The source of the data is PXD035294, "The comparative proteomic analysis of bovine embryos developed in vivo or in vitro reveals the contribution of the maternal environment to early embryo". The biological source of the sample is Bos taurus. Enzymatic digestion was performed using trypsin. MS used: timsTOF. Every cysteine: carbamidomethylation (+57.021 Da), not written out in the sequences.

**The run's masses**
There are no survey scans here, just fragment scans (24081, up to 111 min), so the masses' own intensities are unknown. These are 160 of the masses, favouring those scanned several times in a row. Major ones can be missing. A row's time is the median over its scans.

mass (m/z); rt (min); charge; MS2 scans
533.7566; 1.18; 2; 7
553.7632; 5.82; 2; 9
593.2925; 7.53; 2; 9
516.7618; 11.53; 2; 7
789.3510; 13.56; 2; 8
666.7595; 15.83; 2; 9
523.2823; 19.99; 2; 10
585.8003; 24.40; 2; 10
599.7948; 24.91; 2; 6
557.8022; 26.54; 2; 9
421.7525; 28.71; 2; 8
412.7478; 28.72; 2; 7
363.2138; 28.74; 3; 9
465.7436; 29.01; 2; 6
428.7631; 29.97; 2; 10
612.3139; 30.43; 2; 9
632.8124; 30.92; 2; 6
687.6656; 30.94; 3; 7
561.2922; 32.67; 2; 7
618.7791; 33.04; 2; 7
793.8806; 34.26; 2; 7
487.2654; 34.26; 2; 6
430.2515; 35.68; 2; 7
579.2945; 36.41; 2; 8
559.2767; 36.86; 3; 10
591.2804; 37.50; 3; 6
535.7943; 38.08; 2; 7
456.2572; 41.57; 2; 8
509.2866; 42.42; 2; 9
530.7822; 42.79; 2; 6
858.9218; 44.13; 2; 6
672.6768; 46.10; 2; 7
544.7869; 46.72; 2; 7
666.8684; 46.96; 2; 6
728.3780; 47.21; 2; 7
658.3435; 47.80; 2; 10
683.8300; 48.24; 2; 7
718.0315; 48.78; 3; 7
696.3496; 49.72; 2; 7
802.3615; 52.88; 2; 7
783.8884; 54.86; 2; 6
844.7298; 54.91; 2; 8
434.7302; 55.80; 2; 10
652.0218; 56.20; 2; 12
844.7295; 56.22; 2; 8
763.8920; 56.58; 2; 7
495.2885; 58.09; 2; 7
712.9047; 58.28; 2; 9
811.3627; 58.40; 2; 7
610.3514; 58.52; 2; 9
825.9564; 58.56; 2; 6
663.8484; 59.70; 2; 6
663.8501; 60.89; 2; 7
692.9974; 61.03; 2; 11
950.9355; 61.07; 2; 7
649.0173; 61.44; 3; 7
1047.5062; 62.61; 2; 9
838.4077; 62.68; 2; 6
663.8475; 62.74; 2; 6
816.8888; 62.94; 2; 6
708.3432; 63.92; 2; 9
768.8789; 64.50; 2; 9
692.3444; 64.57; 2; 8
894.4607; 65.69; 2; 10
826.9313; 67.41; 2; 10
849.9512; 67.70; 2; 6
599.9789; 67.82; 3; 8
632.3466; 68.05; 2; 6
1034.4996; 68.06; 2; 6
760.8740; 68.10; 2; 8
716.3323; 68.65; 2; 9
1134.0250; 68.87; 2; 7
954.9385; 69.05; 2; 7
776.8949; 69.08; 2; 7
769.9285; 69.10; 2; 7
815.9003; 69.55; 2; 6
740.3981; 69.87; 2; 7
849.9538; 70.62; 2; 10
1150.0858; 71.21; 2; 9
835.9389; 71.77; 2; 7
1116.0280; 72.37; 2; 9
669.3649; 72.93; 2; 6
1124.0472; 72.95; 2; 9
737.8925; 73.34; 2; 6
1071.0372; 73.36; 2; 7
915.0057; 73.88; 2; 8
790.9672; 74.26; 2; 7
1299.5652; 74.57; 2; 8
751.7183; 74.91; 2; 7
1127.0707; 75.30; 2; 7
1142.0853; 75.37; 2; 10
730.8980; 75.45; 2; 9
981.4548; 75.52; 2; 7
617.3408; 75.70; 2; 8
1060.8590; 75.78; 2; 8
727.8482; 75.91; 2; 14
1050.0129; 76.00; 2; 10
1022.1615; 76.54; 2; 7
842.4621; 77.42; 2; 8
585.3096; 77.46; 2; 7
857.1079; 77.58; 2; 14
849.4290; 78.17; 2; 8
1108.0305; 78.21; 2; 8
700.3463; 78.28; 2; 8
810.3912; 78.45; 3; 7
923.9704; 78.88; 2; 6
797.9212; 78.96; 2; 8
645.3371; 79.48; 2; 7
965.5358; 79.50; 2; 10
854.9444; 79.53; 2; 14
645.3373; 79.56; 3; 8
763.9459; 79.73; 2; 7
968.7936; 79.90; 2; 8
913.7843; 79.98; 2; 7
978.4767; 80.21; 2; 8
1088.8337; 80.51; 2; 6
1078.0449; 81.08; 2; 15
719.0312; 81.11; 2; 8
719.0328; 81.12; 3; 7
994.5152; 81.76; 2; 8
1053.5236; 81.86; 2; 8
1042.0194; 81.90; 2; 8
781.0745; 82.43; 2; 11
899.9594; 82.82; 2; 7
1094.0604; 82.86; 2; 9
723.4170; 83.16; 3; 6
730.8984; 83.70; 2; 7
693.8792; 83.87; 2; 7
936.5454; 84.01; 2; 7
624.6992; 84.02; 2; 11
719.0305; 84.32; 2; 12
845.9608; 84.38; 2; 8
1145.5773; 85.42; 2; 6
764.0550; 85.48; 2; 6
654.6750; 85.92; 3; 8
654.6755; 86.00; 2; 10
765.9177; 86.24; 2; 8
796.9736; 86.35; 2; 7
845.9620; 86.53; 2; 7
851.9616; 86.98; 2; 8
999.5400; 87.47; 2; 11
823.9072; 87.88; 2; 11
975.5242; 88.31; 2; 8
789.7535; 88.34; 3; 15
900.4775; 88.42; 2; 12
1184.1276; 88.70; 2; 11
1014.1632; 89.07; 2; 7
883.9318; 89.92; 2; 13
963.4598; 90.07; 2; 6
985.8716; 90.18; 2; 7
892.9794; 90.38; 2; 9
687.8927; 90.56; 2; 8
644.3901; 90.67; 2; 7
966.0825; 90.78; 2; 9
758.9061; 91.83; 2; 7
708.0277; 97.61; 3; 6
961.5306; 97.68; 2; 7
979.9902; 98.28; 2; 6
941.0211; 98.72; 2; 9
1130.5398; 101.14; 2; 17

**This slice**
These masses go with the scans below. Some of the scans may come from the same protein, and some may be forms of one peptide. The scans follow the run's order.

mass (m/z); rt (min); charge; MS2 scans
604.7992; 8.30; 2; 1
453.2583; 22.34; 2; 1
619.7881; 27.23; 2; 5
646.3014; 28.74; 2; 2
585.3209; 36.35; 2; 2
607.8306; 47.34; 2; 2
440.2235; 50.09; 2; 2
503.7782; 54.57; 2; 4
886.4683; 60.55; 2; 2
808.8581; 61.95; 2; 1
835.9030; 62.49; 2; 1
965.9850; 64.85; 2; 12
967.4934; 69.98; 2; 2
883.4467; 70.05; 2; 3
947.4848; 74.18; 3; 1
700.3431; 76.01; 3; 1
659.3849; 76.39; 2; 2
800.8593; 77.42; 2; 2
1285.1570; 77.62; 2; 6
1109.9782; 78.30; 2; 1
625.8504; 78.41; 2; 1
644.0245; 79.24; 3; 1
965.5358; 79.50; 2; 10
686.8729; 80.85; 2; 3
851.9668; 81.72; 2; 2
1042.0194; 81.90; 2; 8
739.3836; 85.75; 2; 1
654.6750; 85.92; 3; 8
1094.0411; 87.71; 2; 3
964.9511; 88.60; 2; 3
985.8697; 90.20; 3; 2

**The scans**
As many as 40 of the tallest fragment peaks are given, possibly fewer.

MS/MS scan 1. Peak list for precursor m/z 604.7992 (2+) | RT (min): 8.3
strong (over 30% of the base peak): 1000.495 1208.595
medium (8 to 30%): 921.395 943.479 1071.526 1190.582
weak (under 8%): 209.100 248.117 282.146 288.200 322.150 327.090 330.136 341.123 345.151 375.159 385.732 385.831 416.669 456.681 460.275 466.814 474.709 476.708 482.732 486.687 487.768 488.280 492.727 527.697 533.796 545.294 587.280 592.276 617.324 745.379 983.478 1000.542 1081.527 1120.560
Sequences that fit: {"HAGPTQEAELR": "99%"}
Labelled peaks: 209.100: b2; 248.117: b3-H2O; 288.200: y2; 488.280: y4; 592.276: b6; 617.324: y5; 745.379: y6; 921.395: b9; 943.479: y8; 983.478: y9-NH3; 1000.495: y9; 1071.526: y10; 1208.595: parent

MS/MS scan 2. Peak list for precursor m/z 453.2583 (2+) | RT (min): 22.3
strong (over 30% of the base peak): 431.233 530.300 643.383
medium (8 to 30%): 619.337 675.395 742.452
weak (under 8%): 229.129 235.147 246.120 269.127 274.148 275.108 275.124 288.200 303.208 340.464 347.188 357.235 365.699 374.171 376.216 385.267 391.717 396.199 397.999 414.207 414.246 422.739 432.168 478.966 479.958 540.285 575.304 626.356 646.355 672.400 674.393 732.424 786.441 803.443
Sequences that fit: {"YVIVGAQR": "99%"}
Labelled peaks: 376.216: b3; 414.207: y4-NH3; 431.233: y4; 530.300: y5; 626.356: y6-NH3; 643.383: y6; 742.452: y7

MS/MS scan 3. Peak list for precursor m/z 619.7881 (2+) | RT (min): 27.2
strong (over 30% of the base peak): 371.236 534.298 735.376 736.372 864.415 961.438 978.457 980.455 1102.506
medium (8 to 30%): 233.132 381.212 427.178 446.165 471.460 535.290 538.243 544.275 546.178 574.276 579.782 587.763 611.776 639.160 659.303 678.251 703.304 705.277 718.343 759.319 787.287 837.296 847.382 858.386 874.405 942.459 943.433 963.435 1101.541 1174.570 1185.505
Sequences that fit: {"M(+15.99)LNENSYVPR": "99%"}
Labelled peaks: 233.132: a2; 371.236: y3; 534.298: y4; 705.277: b6; 718.343: y6-NH3; 735.376: y6; 847.382: y7-NH3; 864.415: y7; 961.438: y8-NH3; 978.457: y8

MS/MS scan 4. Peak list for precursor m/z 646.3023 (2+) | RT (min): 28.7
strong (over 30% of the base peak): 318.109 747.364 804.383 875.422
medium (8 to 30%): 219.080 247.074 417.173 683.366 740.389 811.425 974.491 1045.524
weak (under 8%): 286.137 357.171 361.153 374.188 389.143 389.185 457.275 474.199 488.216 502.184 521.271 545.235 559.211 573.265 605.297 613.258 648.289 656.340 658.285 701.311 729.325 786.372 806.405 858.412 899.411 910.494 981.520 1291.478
Sequences that fit: {"DMAVAGPEM(+15.99)QVK": "99%"}
Labelled peaks: 219.080: a2; 247.074: b2; 318.109: b3; 374.188: y6++; 389.185: a4; 417.173: b4; 457.275: y4-CH4SO; 488.216: b5; 521.271: y4; 545.235: b6; 683.366: y6-CH4SO; 740.389: y7-CH4SO; 747.364: y6; 786.372: y7-H2O; 804.383: y7; 811.425: y8-CH4SO; 875.422: y8; 910.494: y9-CH4SO; 974.491: y9; 1045.524: y10

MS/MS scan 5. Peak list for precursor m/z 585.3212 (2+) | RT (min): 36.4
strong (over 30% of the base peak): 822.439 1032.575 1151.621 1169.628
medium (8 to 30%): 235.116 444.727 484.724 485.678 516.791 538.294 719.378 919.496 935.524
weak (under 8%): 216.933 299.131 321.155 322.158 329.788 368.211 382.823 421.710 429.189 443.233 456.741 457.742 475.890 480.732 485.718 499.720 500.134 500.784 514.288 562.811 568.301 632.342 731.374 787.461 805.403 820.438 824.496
Sequences that fit: {"HPLNGLSLYR": "99%"}
Labelled peaks: 235.116: b2; 321.155: y2-NH3; 516.791: y9++; 538.294: y4; 632.342: b6; 719.378: b7; 822.439: y7; 935.524: y8; 1032.575: y9; 1169.628: parent

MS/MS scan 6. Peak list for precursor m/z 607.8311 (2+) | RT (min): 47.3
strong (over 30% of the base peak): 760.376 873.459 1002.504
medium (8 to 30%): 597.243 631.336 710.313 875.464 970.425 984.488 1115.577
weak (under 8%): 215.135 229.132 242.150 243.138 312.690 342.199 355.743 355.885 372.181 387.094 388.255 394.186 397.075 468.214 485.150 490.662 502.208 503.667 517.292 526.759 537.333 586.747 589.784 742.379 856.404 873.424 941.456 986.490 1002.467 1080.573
Sequences that fit: {"VLELENELQK": "99%"}
Labelled peaks: 242.150: internal-LQ; 342.199: b3; 372.181: y6-NH3++; 388.255: y3; 517.292: y4; 631.336: y5; 760.376: y6; 873.459: y7; 984.488: y8-H2O; 1002.504: y8; 1115.577: y9

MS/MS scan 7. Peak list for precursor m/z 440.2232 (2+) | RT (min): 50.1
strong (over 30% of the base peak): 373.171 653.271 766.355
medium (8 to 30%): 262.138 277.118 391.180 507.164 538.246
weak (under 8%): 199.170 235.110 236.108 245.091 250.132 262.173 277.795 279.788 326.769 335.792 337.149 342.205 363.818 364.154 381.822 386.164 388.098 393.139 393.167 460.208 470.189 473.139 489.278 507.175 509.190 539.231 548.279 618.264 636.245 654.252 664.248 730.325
Sequences that fit: {"LLDFEDK": "99%"}
Labelled peaks: 262.138: y2; 277.118: internal-FE; 342.205: b3; 373.171: y3-H2O; 391.180: y3; 538.246: y4; 636.245: y5-NH3; 653.271: y5; 766.355: y6

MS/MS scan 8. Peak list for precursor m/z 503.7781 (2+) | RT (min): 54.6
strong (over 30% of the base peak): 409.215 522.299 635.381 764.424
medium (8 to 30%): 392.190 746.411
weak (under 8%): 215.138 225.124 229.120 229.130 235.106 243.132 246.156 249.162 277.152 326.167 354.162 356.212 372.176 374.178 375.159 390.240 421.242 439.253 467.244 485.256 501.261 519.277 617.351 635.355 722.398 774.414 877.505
Sequences that fit: {"ELELLYAR": "99%"}
Labelled peaks: 215.138: a2; 225.124: b2-H2O; 229.130: y2-NH3; 235.106: internal-YA; 243.132: b2; 246.156: y2; 277.152: internal-LY; 354.162: b3-H2O; 356.212: internal-LEL; 372.176: b3; 392.190: y3-NH3; 409.215: y3; 439.253: y7++; 467.244: b4-H2O; 485.256: b4; 519.277: internal-ELLY; 522.299: y4; 635.381: y5; 746.411: y6-H2O; 764.424: y6; 877.505: y7

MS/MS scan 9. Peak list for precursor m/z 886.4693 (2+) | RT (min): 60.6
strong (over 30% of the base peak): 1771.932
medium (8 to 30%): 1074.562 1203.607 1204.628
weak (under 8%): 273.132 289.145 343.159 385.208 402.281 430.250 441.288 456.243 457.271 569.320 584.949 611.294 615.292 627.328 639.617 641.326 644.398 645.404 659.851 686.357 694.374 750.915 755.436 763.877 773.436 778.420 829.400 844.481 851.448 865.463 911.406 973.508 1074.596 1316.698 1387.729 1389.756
Sequences that fit: {"AEALAIETEAELERVK": "99%"}
Labelled peaks: 385.208: b4; 402.281: y3; 456.243: b5; 569.320: b6; 644.398: y5; 694.374: y12++; 750.915: y13++; 755.436: y6-H2O; 763.877: b14++; 773.436: y6; 844.481: y7; 973.508: y8; 1074.562: y9; 1203.607: y10; 1316.698: y11; 1387.729: y12; 1771.932: parent

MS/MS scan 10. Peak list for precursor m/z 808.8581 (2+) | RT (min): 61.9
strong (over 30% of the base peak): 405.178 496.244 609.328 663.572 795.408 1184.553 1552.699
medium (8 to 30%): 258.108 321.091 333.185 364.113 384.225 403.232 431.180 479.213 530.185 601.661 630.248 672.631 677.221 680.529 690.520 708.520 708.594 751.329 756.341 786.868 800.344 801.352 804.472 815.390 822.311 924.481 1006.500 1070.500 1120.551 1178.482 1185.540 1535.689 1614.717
Sequences that fit: {"DM(+15.99)GLNM(+15.99)QWLYSAR": "99%"}
Labelled peaks: 333.185: y3; 479.213: y4-NH3; 496.244: y4; 530.185: b5-NH3; 609.328: y5; 630.248: b6-CH4SO; 677.221: b6-NH3; 751.329: y12++; 795.408: y6; 800.344: parent-NH3++; 822.311: b7; 1006.500: y8-CH4SO; 1070.500: y8; 1120.551: y9-CH4SO; 1184.553: y9

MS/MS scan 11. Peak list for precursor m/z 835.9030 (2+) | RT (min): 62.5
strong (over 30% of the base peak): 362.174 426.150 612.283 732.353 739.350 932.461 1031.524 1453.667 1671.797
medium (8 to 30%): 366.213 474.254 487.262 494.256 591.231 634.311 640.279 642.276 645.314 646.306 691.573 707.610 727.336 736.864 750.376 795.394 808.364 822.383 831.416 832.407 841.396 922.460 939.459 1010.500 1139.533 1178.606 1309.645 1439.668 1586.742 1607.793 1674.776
Sequences that fit: {"TLM(+15.99)MFVTVSGNPTEK": "98%"}
Labelled peaks: 362.174: b3; 426.150: internal-M(+15.99)MF; 474.254: y4; 612.283: a5; 640.279: b5; 645.314: y6; 646.306: y12-H2O++; 732.353: y7; 739.350: b6; 822.383: b7-H2O; 831.416: y8; 932.461: y9; 939.459: b8; 1031.524: y10; 1178.606: y11; 1309.645: y12; 1439.668: y13-NH3

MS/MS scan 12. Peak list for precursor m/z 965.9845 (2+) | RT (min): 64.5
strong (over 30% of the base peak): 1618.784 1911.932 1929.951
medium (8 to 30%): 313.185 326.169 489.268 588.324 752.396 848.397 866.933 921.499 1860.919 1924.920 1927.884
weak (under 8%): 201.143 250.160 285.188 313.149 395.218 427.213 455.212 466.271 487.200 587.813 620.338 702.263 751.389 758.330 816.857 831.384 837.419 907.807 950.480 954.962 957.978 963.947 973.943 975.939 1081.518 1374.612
Sequences that fit: {"QAIPLDENEGIYVQDVK": "90%"}
Labelled peaks: 285.188: a3; 313.185: b3; 326.169: internal-PLD; 455.212: internal-PLDE; 489.268: y4; 588.324: y5; 620.338: b6-H2O; 751.389: y6; 921.499: y8; 1618.784: y14

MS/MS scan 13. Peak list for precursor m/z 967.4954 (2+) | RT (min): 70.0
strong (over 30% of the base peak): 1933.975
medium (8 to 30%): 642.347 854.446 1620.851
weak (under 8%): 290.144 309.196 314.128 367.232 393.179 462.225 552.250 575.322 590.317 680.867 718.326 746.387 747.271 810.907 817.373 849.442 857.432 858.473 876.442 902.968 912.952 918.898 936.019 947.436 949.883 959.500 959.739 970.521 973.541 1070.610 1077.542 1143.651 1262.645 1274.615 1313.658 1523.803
Sequences that fit: {"EPSPPIDEVINTPGVVDR": "99%"}
Labelled peaks: 290.144: y2; 314.128: b3; 393.179: b4-H2O; 642.347: y6; 718.326: b7-H2O; 854.446: y16++; 857.432: y8; 902.968: y17++; 970.521: y9; 1077.542: b10; 1274.615: b12-H2O; 1313.658: y12; 1523.803: y14; 1620.851: y15; 1933.975: parent

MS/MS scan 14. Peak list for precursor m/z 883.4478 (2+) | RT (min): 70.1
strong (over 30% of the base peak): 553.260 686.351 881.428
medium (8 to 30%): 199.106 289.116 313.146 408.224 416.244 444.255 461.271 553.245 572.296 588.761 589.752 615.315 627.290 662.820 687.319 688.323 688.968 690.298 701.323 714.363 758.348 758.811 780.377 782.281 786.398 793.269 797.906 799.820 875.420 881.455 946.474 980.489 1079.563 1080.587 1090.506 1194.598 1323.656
Sequences that fit: {"ATSALQDVVTNINEYK": "90%"}
Labelled peaks: 313.146: b4-H2O; 553.260: y4; 572.296: b6; 687.319: b7; 780.377: y6; 786.398: b8; 881.428: y7; 980.489: y8; 1079.563: y9; 1194.598: y10

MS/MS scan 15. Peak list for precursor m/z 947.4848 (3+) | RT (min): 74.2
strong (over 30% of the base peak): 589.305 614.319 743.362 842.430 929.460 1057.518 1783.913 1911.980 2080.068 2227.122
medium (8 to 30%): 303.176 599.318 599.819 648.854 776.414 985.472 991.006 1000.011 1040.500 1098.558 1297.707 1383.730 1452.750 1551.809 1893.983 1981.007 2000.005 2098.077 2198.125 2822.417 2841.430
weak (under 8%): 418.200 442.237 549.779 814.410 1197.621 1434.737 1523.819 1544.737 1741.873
Sequences that fit: {"DRAVFPQNGLVVSSVDVQSVEPVDQR": "99%"}
Labelled peaks: 303.176: y2; 418.200: y3; 442.237: b4; 549.779: b10++; 589.305: b5; 599.318: b11++; 599.819: b11++ isotope; 614.319: y5; 648.854: b12++; 743.362: y6; 776.414: b15-H2O++; 814.410: b7; 842.430: y7; 929.460: y8; 985.472: b9; 991.006: b19-H2O++; 1000.011: b19++; 1040.500: y9-NH3; 1057.518: y9; 1098.558: b10; 1197.621: b11; 1383.730: b13; 1452.750: b14-H2O; 1544.737: y14; 1551.809: b15-H2O; 1783.913: b17; 1893.983: b18-H2O; 1911.980: b18; 1981.007: b19-H2O; 2080.068: b20-H2O; 2098.077: b20; 2227.122: b21

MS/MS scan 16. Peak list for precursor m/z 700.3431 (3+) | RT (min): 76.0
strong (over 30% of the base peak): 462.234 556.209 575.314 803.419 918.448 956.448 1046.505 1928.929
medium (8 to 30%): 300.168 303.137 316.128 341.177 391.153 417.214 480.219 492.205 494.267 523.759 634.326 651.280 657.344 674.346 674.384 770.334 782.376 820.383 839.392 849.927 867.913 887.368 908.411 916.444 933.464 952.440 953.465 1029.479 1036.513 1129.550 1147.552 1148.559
Sequences that fit: {"AVIGSTYM(+15.99)LTQDEVLWEK": "99%"}
Labelled peaks: 300.168: internal-LW; 316.128: internal-WE; 462.234: y3; 523.759: y8++; 575.314: y4; 657.344: y5-NH3; 674.346: b7-H2O; 674.384: y5; 803.419: y6; 839.392: b8; 908.411: y15++; 918.448: y7; 956.448: y16-NH3++; 1029.479: y8-NH3; 1046.505: y8; 1129.550: y9-H2O; 1147.552: y9; 1148.559: y9 isotope; 1928.929: y16

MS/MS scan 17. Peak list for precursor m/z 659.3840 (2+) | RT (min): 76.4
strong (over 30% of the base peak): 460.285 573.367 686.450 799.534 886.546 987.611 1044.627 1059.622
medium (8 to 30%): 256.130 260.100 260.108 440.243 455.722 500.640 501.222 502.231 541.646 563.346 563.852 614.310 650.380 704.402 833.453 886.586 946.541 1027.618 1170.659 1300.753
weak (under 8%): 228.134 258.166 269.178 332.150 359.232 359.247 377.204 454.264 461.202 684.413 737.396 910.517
Sequences that fit: {"SSVGTSLLLTLAR": "99%"}
Labelled peaks: 256.130: b3-H2O; 460.285: y4; 501.222: b6-H2O; 563.346: y11-H2O++; 563.852: y11-H2O++ isotope; 573.367: y5; 614.310: b7-H2O; 650.380: parent-H2O++; 686.450: y6; 799.534: y7; 987.611: y9; 1044.627: y10

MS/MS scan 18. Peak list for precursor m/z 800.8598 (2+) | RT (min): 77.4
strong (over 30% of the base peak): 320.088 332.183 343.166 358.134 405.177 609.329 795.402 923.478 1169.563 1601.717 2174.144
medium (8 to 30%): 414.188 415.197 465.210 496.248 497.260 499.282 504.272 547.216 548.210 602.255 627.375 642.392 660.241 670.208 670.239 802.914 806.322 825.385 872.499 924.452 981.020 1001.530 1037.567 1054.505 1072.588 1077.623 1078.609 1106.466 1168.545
Against scan 10, this peptide measures about 16.00 Da lighter. Shared peaks include scan 10's y4, y5 and y6. Moved by the same mass: that scan's b7 to 806.322, y8 to 1054.505, y9 to 1168.545.
Sequences that fit: {"DM(+15.99)GLNMQWLYSAR": "99%"}
Labelled peaks: 320.088: b3; 496.248: y4; 547.216: b5; 609.329: y5; 660.241: b6-H2O; 795.402: y6; 806.322: b7; 923.478: y7; 1054.505: y8; 1168.545: y9

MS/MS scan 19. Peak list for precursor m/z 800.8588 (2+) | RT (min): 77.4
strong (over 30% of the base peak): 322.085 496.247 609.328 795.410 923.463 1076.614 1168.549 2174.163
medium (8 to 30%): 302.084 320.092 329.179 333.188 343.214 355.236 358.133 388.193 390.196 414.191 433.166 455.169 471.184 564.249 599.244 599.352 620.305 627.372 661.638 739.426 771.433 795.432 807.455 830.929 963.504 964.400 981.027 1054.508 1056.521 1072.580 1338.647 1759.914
The same precursor as scan 18 and at about the same time. Recurring here: that scan's b3, y4, y5, y6, y7, y8 and y9.
Sequences that fit: {"DM(+15.99)GLNMQWLYSAR": "99%"}
Labelled peaks: 302.084: b3-H2O; 320.092: b3; 333.188: y3; 433.166: b4; 496.247: y4; 609.328: y5; 795.410: y6; 923.463: y7; 1054.508: y8; 1168.549: y9; 1338.647: y11

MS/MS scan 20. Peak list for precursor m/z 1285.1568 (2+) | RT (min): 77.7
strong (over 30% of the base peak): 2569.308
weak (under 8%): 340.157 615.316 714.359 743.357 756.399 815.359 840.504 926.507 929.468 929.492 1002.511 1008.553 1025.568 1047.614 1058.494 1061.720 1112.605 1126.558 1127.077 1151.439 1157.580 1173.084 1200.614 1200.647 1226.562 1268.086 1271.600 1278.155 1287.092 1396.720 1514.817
Against scan 15, this peptide measures about 271.13 Da lighter. Recurring here: that scan's y6 and y8. Moved by the same mass: scan 15's b11 to 926.507 (b9 here), b13 to 1112.605 (b11 here).
Sequences that fit: {"AVFPQNGLVVSSVDVQSVEPVDQR": "90%"}
Labelled peaks: 714.359: b7; 743.357: y6; 926.507: b9; 929.468: y8; 1008.553: b10-NH3; 1025.568: b10; 1112.605: b11; 1126.558: y21++; 1271.600: y11; 1396.720: b14-NH3; 2569.308: parent

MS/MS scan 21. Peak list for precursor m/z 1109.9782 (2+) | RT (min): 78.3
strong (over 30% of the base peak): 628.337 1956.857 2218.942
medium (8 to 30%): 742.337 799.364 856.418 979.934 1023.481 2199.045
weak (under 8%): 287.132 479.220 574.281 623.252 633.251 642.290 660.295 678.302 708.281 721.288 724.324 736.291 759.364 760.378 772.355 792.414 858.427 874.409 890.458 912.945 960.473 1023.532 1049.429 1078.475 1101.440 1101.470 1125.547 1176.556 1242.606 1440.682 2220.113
Sequences that fit: {"DFPDFNPSQDAETLYNAM(+15.99)K": "90%"}
Labelled peaks: 479.220: y4; 642.290: y5; 736.291: b6; 742.337: y13++; 799.364: y14++; 856.418: y7; 1101.470: parent-NH3++; 1956.857: y17; 2218.942: parent

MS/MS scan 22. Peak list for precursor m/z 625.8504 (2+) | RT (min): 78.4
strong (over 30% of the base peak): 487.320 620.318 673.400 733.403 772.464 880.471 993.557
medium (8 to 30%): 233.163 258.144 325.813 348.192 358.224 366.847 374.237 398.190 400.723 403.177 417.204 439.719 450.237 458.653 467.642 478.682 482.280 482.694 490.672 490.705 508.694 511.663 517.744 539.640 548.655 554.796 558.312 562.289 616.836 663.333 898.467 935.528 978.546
Sequences that fit: {"SGILFLSSLDAK": "90%"}
Labelled peaks: 258.144: b3; 348.192: internal-FLS; 403.177: internal-SSLD; 616.836: parent-H2O++; 620.318: y6; 733.403: y7; 880.471: y8; 993.557: y9

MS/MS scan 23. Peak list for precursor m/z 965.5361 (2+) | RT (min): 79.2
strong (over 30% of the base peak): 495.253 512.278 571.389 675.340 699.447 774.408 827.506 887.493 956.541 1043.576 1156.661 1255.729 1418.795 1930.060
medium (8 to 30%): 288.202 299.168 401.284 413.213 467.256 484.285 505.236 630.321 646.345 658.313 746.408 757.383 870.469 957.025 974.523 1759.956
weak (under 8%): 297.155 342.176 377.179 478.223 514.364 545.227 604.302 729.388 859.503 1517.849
Sequences that fit: {"GIQNVYVLSEQQGLLLR": "99%"}
Labelled peaks: 288.202: y2; 299.168: b3; 342.176: internal-QNV; 377.179: internal-NVY; 401.284: y3; 413.213: b4; 484.285: a5; 495.253: b5-NH3; 505.236: internal-QNVY; 512.278: b5; 514.364: y4; 571.389: y5; 658.313: b6-NH3; 675.340: b6; 699.447: y6; 746.408: a7; 757.383: b7-NH3; 774.408: b7; 827.506: y7; 870.469: b8-NH3; 887.493: b8; 956.541: y8; 957.025: parent-NH3++; 974.523: b9; 1043.576: y9; 1156.661: y10; 1255.729: y11; 1418.795: y12; 1517.849: y13; 1759.956: y15; 1930.060: parent

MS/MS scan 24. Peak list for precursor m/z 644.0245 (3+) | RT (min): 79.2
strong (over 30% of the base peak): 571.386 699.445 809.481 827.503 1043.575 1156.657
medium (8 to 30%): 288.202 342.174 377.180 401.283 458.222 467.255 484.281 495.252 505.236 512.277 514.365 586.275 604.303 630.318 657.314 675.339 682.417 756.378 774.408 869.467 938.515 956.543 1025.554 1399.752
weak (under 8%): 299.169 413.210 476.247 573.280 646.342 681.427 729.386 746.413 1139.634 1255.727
Same neutral mass as scan 23, at another charge and at about the same time. Recurring here: that scan's y4, y5, y6, y7, y8, y9, y10 and y11.
Sequences that fit: {"GIQNVYVLSEQQGLLLR": "99%"}
Labelled peaks: 288.202: y2; 299.169: b3; 342.174: internal-QNV; 377.180: internal-NVY; 401.283: y3; 413.210: b4; 458.222: internal-LSEQ; 476.247: internal-NVYV; 484.281: a5; 495.252: b5-NH3; 505.236: internal-QNVY; 512.277: b5; 514.365: y4; 571.386: y5; 675.339: b6; 682.417: y6-NH3; 699.445: y6; 746.413: a7; 774.408: b7; 827.503: y7; 956.543: y8; 1043.575: y9; 1139.634: y10-NH3; 1156.657: y10; 1255.727: y11

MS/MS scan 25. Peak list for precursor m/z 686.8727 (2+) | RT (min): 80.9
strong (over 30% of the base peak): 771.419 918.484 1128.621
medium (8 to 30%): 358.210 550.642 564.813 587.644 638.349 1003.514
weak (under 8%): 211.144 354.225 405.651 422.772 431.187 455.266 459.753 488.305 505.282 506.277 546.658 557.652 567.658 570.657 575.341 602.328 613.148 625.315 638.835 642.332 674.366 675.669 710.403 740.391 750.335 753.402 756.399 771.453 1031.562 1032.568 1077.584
Sequences that fit: {"PFPLFPGEVLEK": "99%"}
Labelled peaks: 211.144: internal-PL; 358.210: internal-FPL; 431.187: internal-FPGE; 455.266: b4; 459.753: y8++; 488.305: y4; 564.813: y10++; 602.328: b5; 625.315: internal-PGEVLE; 638.349: y11++; 674.366: y6; 753.402: y7-H2O; 756.399: b7; 771.419: y7; 918.484: y8; 1031.562: y9; 1032.568: y9 isotope; 1128.621: y10

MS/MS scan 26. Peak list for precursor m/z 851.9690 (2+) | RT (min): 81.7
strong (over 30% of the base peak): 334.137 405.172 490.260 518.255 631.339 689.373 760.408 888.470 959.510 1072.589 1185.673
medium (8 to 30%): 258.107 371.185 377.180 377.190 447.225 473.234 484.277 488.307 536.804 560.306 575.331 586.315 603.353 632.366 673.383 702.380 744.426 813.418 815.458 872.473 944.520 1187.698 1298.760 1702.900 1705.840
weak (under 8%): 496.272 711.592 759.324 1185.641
Sequences that fit: {"FADAIILAQAGGSDLLK": "99%"}
Labelled peaks: 258.107: internal-ADA; 334.137: b3; 377.180: a4; 405.172: b4; 488.307: y4; 490.260: a5; 518.255: b5; 536.804: y11++; 575.331: y5; 631.339: b6; 632.366: y6; 689.373: y7; 744.426: b7; 760.408: y8; 815.458: b8; 888.470: y9; 959.510: y10; 1072.589: y11; 1185.673: y12; 1298.760: y13

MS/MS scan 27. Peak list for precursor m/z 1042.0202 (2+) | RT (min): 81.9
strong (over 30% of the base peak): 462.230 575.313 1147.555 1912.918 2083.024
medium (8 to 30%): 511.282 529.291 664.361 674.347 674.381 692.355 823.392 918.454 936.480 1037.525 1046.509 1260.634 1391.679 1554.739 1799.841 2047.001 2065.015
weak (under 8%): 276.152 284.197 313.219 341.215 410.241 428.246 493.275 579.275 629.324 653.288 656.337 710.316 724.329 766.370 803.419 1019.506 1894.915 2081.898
Relative to scan 16, this peptide measures about 15.98 Da lighter. Shared peaks include scan 16's y3, y4, y5, y6, y7, y8 and y9. Moved by the same mass: scan 16's b8 to 823.392, y16 to 1912.918.
Sequences that fit: {"AVIGSTYMLTQDEVLWEK": "99%"}
Labelled peaks: 276.152: y2; 284.197: b3; 313.219: a4; 341.215: b4; 410.241: b5-H2O; 428.246: b5; 462.230: y3; 511.282: b6-H2O; 529.291: b6; 575.313: y4; 664.361: a7; 674.347: b7-H2O; 674.381: y5; 692.355: b7; 803.419: y6; 823.392: b8; 918.454: y7; 936.480: b9; 1019.506: b10-H2O; 1037.525: b10; 1046.509: y8; 1147.555: y9; 1260.634: y10; 1391.679: y11; 1554.739: y12; 1799.841: y15; 1894.915: y16-H2O; 1912.918: y16; 2083.024: parent

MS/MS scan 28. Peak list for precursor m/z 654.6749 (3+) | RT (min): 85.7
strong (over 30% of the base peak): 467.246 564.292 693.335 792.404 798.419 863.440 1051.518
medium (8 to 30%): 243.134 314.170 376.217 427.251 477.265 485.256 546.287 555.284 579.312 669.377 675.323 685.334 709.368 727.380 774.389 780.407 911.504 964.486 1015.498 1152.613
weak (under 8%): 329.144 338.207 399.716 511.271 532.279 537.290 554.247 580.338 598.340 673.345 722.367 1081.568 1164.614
Sequences that fit: {"ELLELEALSTAVESTGTAK": "99%"}
Labelled peaks: 243.134: b2; 314.170: internal-LEA; 338.207: b3-H2O; 376.217: y4; 427.251: internal-LEAL; 467.246: b4-H2O; 477.265: y5; 485.256: b4; 546.287: y6-H2O; 564.292: y6; 598.340: b5; 675.323: y7-H2O; 693.335: y7; 709.368: b6-H2O; 727.380: b6; 774.389: y8-H2O; 780.407: b7-H2O; 792.404: y8; 798.419: b7; 863.440: y9; 911.504: b8; 964.486: y10; 1051.518: y11; 1081.568: b10-H2O; 1152.613: b11-H2O; 1164.614: y12

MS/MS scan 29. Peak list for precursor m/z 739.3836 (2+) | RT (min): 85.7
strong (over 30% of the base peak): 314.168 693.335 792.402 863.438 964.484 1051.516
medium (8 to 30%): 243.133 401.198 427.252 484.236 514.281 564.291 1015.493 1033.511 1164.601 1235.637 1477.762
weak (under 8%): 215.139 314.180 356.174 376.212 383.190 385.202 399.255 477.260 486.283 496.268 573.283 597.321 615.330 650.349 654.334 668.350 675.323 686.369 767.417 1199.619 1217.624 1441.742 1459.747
Against scan 28, this peptide measures about 484.25 Da lighter. Recurring here: scan 28's y5, y6, y7, y8, y9, y10, y11 and y12. Shifted by that mass: that scan's b6 to 243.133 (b2 here), b7 to 314.168 (b3 here), b8 to 427.252 (b4 here).
Sequences that fit: {"LEALSTAVESTGTAK": "99%"}
Labelled peaks: 215.139: a2; 243.133: b2; 314.168: b3; 376.212: y4; 399.255: a4; 401.198: internal-EALS; 427.252: b4; 477.260: y5; 496.268: b5-H2O; 514.281: b5; 564.291: y6; 597.321: b6-H2O; 615.330: b6; 668.350: b7-H2O; 675.323: y7-H2O; 686.369: b7; 693.335: y7; 767.417: b8-H2O; 792.402: y8; 863.438: y9; 964.484: y10; 1033.511: y11-H2O; 1051.516: y11; 1164.601: y12; 1217.624: y13-H2O; 1235.637: y13; 1477.762: parent

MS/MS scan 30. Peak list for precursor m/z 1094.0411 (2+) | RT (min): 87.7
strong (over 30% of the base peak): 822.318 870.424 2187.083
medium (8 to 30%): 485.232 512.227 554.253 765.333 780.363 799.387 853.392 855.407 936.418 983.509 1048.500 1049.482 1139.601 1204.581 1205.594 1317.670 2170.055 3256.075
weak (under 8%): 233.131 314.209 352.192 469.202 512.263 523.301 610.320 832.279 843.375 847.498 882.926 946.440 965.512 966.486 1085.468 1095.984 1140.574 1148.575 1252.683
Sequences that fit: {"VANAESLNAIGVLIYM(+15.99)DYSK": "90%"}
Labelled peaks: 485.232: b5; 512.227: y4; 554.253: b6-H2O; 799.387: b8; 822.318: y6; 853.392: b9-NH3; 870.424: b9; 965.512: b10-H2O; 966.486: b10-NH3; 983.509: b10; 1048.500: y8; 1139.601: b12; 1204.581: y10; 1205.594: y10 isotope; 1252.683: b13; 1317.670: y11; 2187.083: parent

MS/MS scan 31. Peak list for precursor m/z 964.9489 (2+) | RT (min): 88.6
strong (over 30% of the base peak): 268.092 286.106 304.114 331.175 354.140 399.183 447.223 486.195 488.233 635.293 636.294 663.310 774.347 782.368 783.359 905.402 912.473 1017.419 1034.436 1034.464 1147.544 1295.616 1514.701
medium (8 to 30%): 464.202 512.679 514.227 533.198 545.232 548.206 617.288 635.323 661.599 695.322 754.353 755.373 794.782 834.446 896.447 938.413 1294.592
Sequences that fit: {"DTSLAFFIENQLQDCK": "90%"}
Labelled peaks: 286.106: b3-H2O; 304.114: b3; 399.183: b4-H2O; 488.233: b5; 533.198: y4-NH3; 617.288: b6-H2O; 635.293: b6; 663.310: y5; 774.347: y6-NH3; 782.368: b7; 905.402: y7; 1017.419: y8-NH3; 1034.464: y8; 1147.544: y9; 1294.592: y10

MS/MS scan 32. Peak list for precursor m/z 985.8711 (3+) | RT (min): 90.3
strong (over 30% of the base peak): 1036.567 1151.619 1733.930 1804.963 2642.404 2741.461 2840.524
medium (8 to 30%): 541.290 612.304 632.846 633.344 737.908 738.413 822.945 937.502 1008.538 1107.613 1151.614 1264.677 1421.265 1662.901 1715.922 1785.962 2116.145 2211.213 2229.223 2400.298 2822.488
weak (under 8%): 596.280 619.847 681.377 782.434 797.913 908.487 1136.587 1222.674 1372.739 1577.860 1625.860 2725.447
Sequences that fit: {"KPTGGPSVQEGLLPISTAAPLTLGNNQVVP": "90%"}
Labelled peaks: 541.290: internal-PISTAA; 632.846: b13++; 681.377: b14++; 737.908: b15++; 738.413: b15++ isotope; 822.945: b17-H2O++; 1036.567: y10-H2O; 1151.614: b12; 1151.619: y11; 1222.674: y12; 1264.677: b13; 1577.860: y16-NH3; 1662.901: b17; 1715.922: b18-H2O; 1733.930: b18; 1804.963: b19; 2116.145: b22; 2211.213: b23-H2O; 2229.223: b23; 2400.298: b25; 2642.404: b27; 2741.461: b28; 2822.488: b29-H2O; 2840.524: b29

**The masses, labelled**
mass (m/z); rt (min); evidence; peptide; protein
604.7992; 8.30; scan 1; HAGPTQEAELR; RRS1
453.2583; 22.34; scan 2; YVIVGAQR; TFRC
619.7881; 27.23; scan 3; M(+15.99)LNENSYVPR; TFRC
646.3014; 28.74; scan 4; DMAVAGPEM(+15.99)QVK; MVP
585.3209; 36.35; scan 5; HPLNGLSLYR; TFRC
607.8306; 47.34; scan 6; VLELENELQK; HIP1
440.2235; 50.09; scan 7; LLDFEDK; MVP
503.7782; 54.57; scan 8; ELELLYAR; MVP
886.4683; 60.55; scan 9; AEALAIETEAELERVK; MVP
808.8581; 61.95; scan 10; DM(+15.99)GLNM(+15.99)QWLYSAR; TFRC
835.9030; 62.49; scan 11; TLM(+15.99)MFVTVSGNPTEK; MESD
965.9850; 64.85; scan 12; QAIPLDENEGIYVQDVK; MVP
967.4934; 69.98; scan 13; EPSPPIDEVINTPGVVDR; KPNA6
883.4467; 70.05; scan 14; ATSALQDVVTNINEYK; ARHGEF37
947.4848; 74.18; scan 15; DRAVFPQNGLVVSSVDVQSVEPVDQR; MVP
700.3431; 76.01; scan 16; AVIGSTYM(+15.99)LTQDEVLWEK; MVP
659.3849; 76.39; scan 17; SSVGTSLLLTLAR; TFRC
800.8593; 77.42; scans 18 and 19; DM(+15.99)GLNMQWLYSAR; TFRC
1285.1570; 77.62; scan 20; AVFPQNGLVVSSVDVQSVEPVDQR; MVP
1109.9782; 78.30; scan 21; DFPDFNPSQDAETLYNAM(+15.99)K; ANXA6
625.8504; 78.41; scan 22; SGILFLSSLDAK; DNAJC10
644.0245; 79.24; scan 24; GIQNVYVLSEQQGLLLR; MVP
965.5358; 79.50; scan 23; GIQNVYVLSEQQGLLLR; MVP
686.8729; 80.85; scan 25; PFPLFPGEVLEK; MVP
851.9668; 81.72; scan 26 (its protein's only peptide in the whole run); FADAIILAQAGGSDLLK; SEC31B (rests on one peptide)
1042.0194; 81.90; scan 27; AVIGSTYMLTQDEVLWEK; MVP
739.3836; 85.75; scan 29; LEALSTAVESTGTAK; MVP
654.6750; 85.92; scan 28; ELLELEALSTAVESTGTAK; MVP
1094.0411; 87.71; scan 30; VANAESLNAIGVLIYM(+15.99)DYSK; TFRC
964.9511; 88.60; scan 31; DTSLAFFIENQLQDCK; TFRC
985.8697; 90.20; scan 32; KPTGGPSVQEGLLPISTAAPLTLGNNQVVP; MVP

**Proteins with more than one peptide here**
- Scans 2, 3, 5, 10, 17, 18, 19, 30 and 31: 7 peptides of Transferrin receptor protein 1 (TFRC, A0AAA9U1C1). These scans cover residues 190-199, 206-221, 314-333, 448-455, 465-477, 561-570 and 680-692 of its 806 residues.
- Scans 4, 7, 8, 9, 12, 15, 16, 20, 23, 24, 25, 27, 28, 29 and 32: 13 peptides of Major vault protein (MVP, Q3SYU9). These scans cover residues 96-107, 126-132, 319-335, 378-394, 400-417, 624-649, 705-723, 748-763, 767-774, 809-820 and 861-890 of its 890 residues.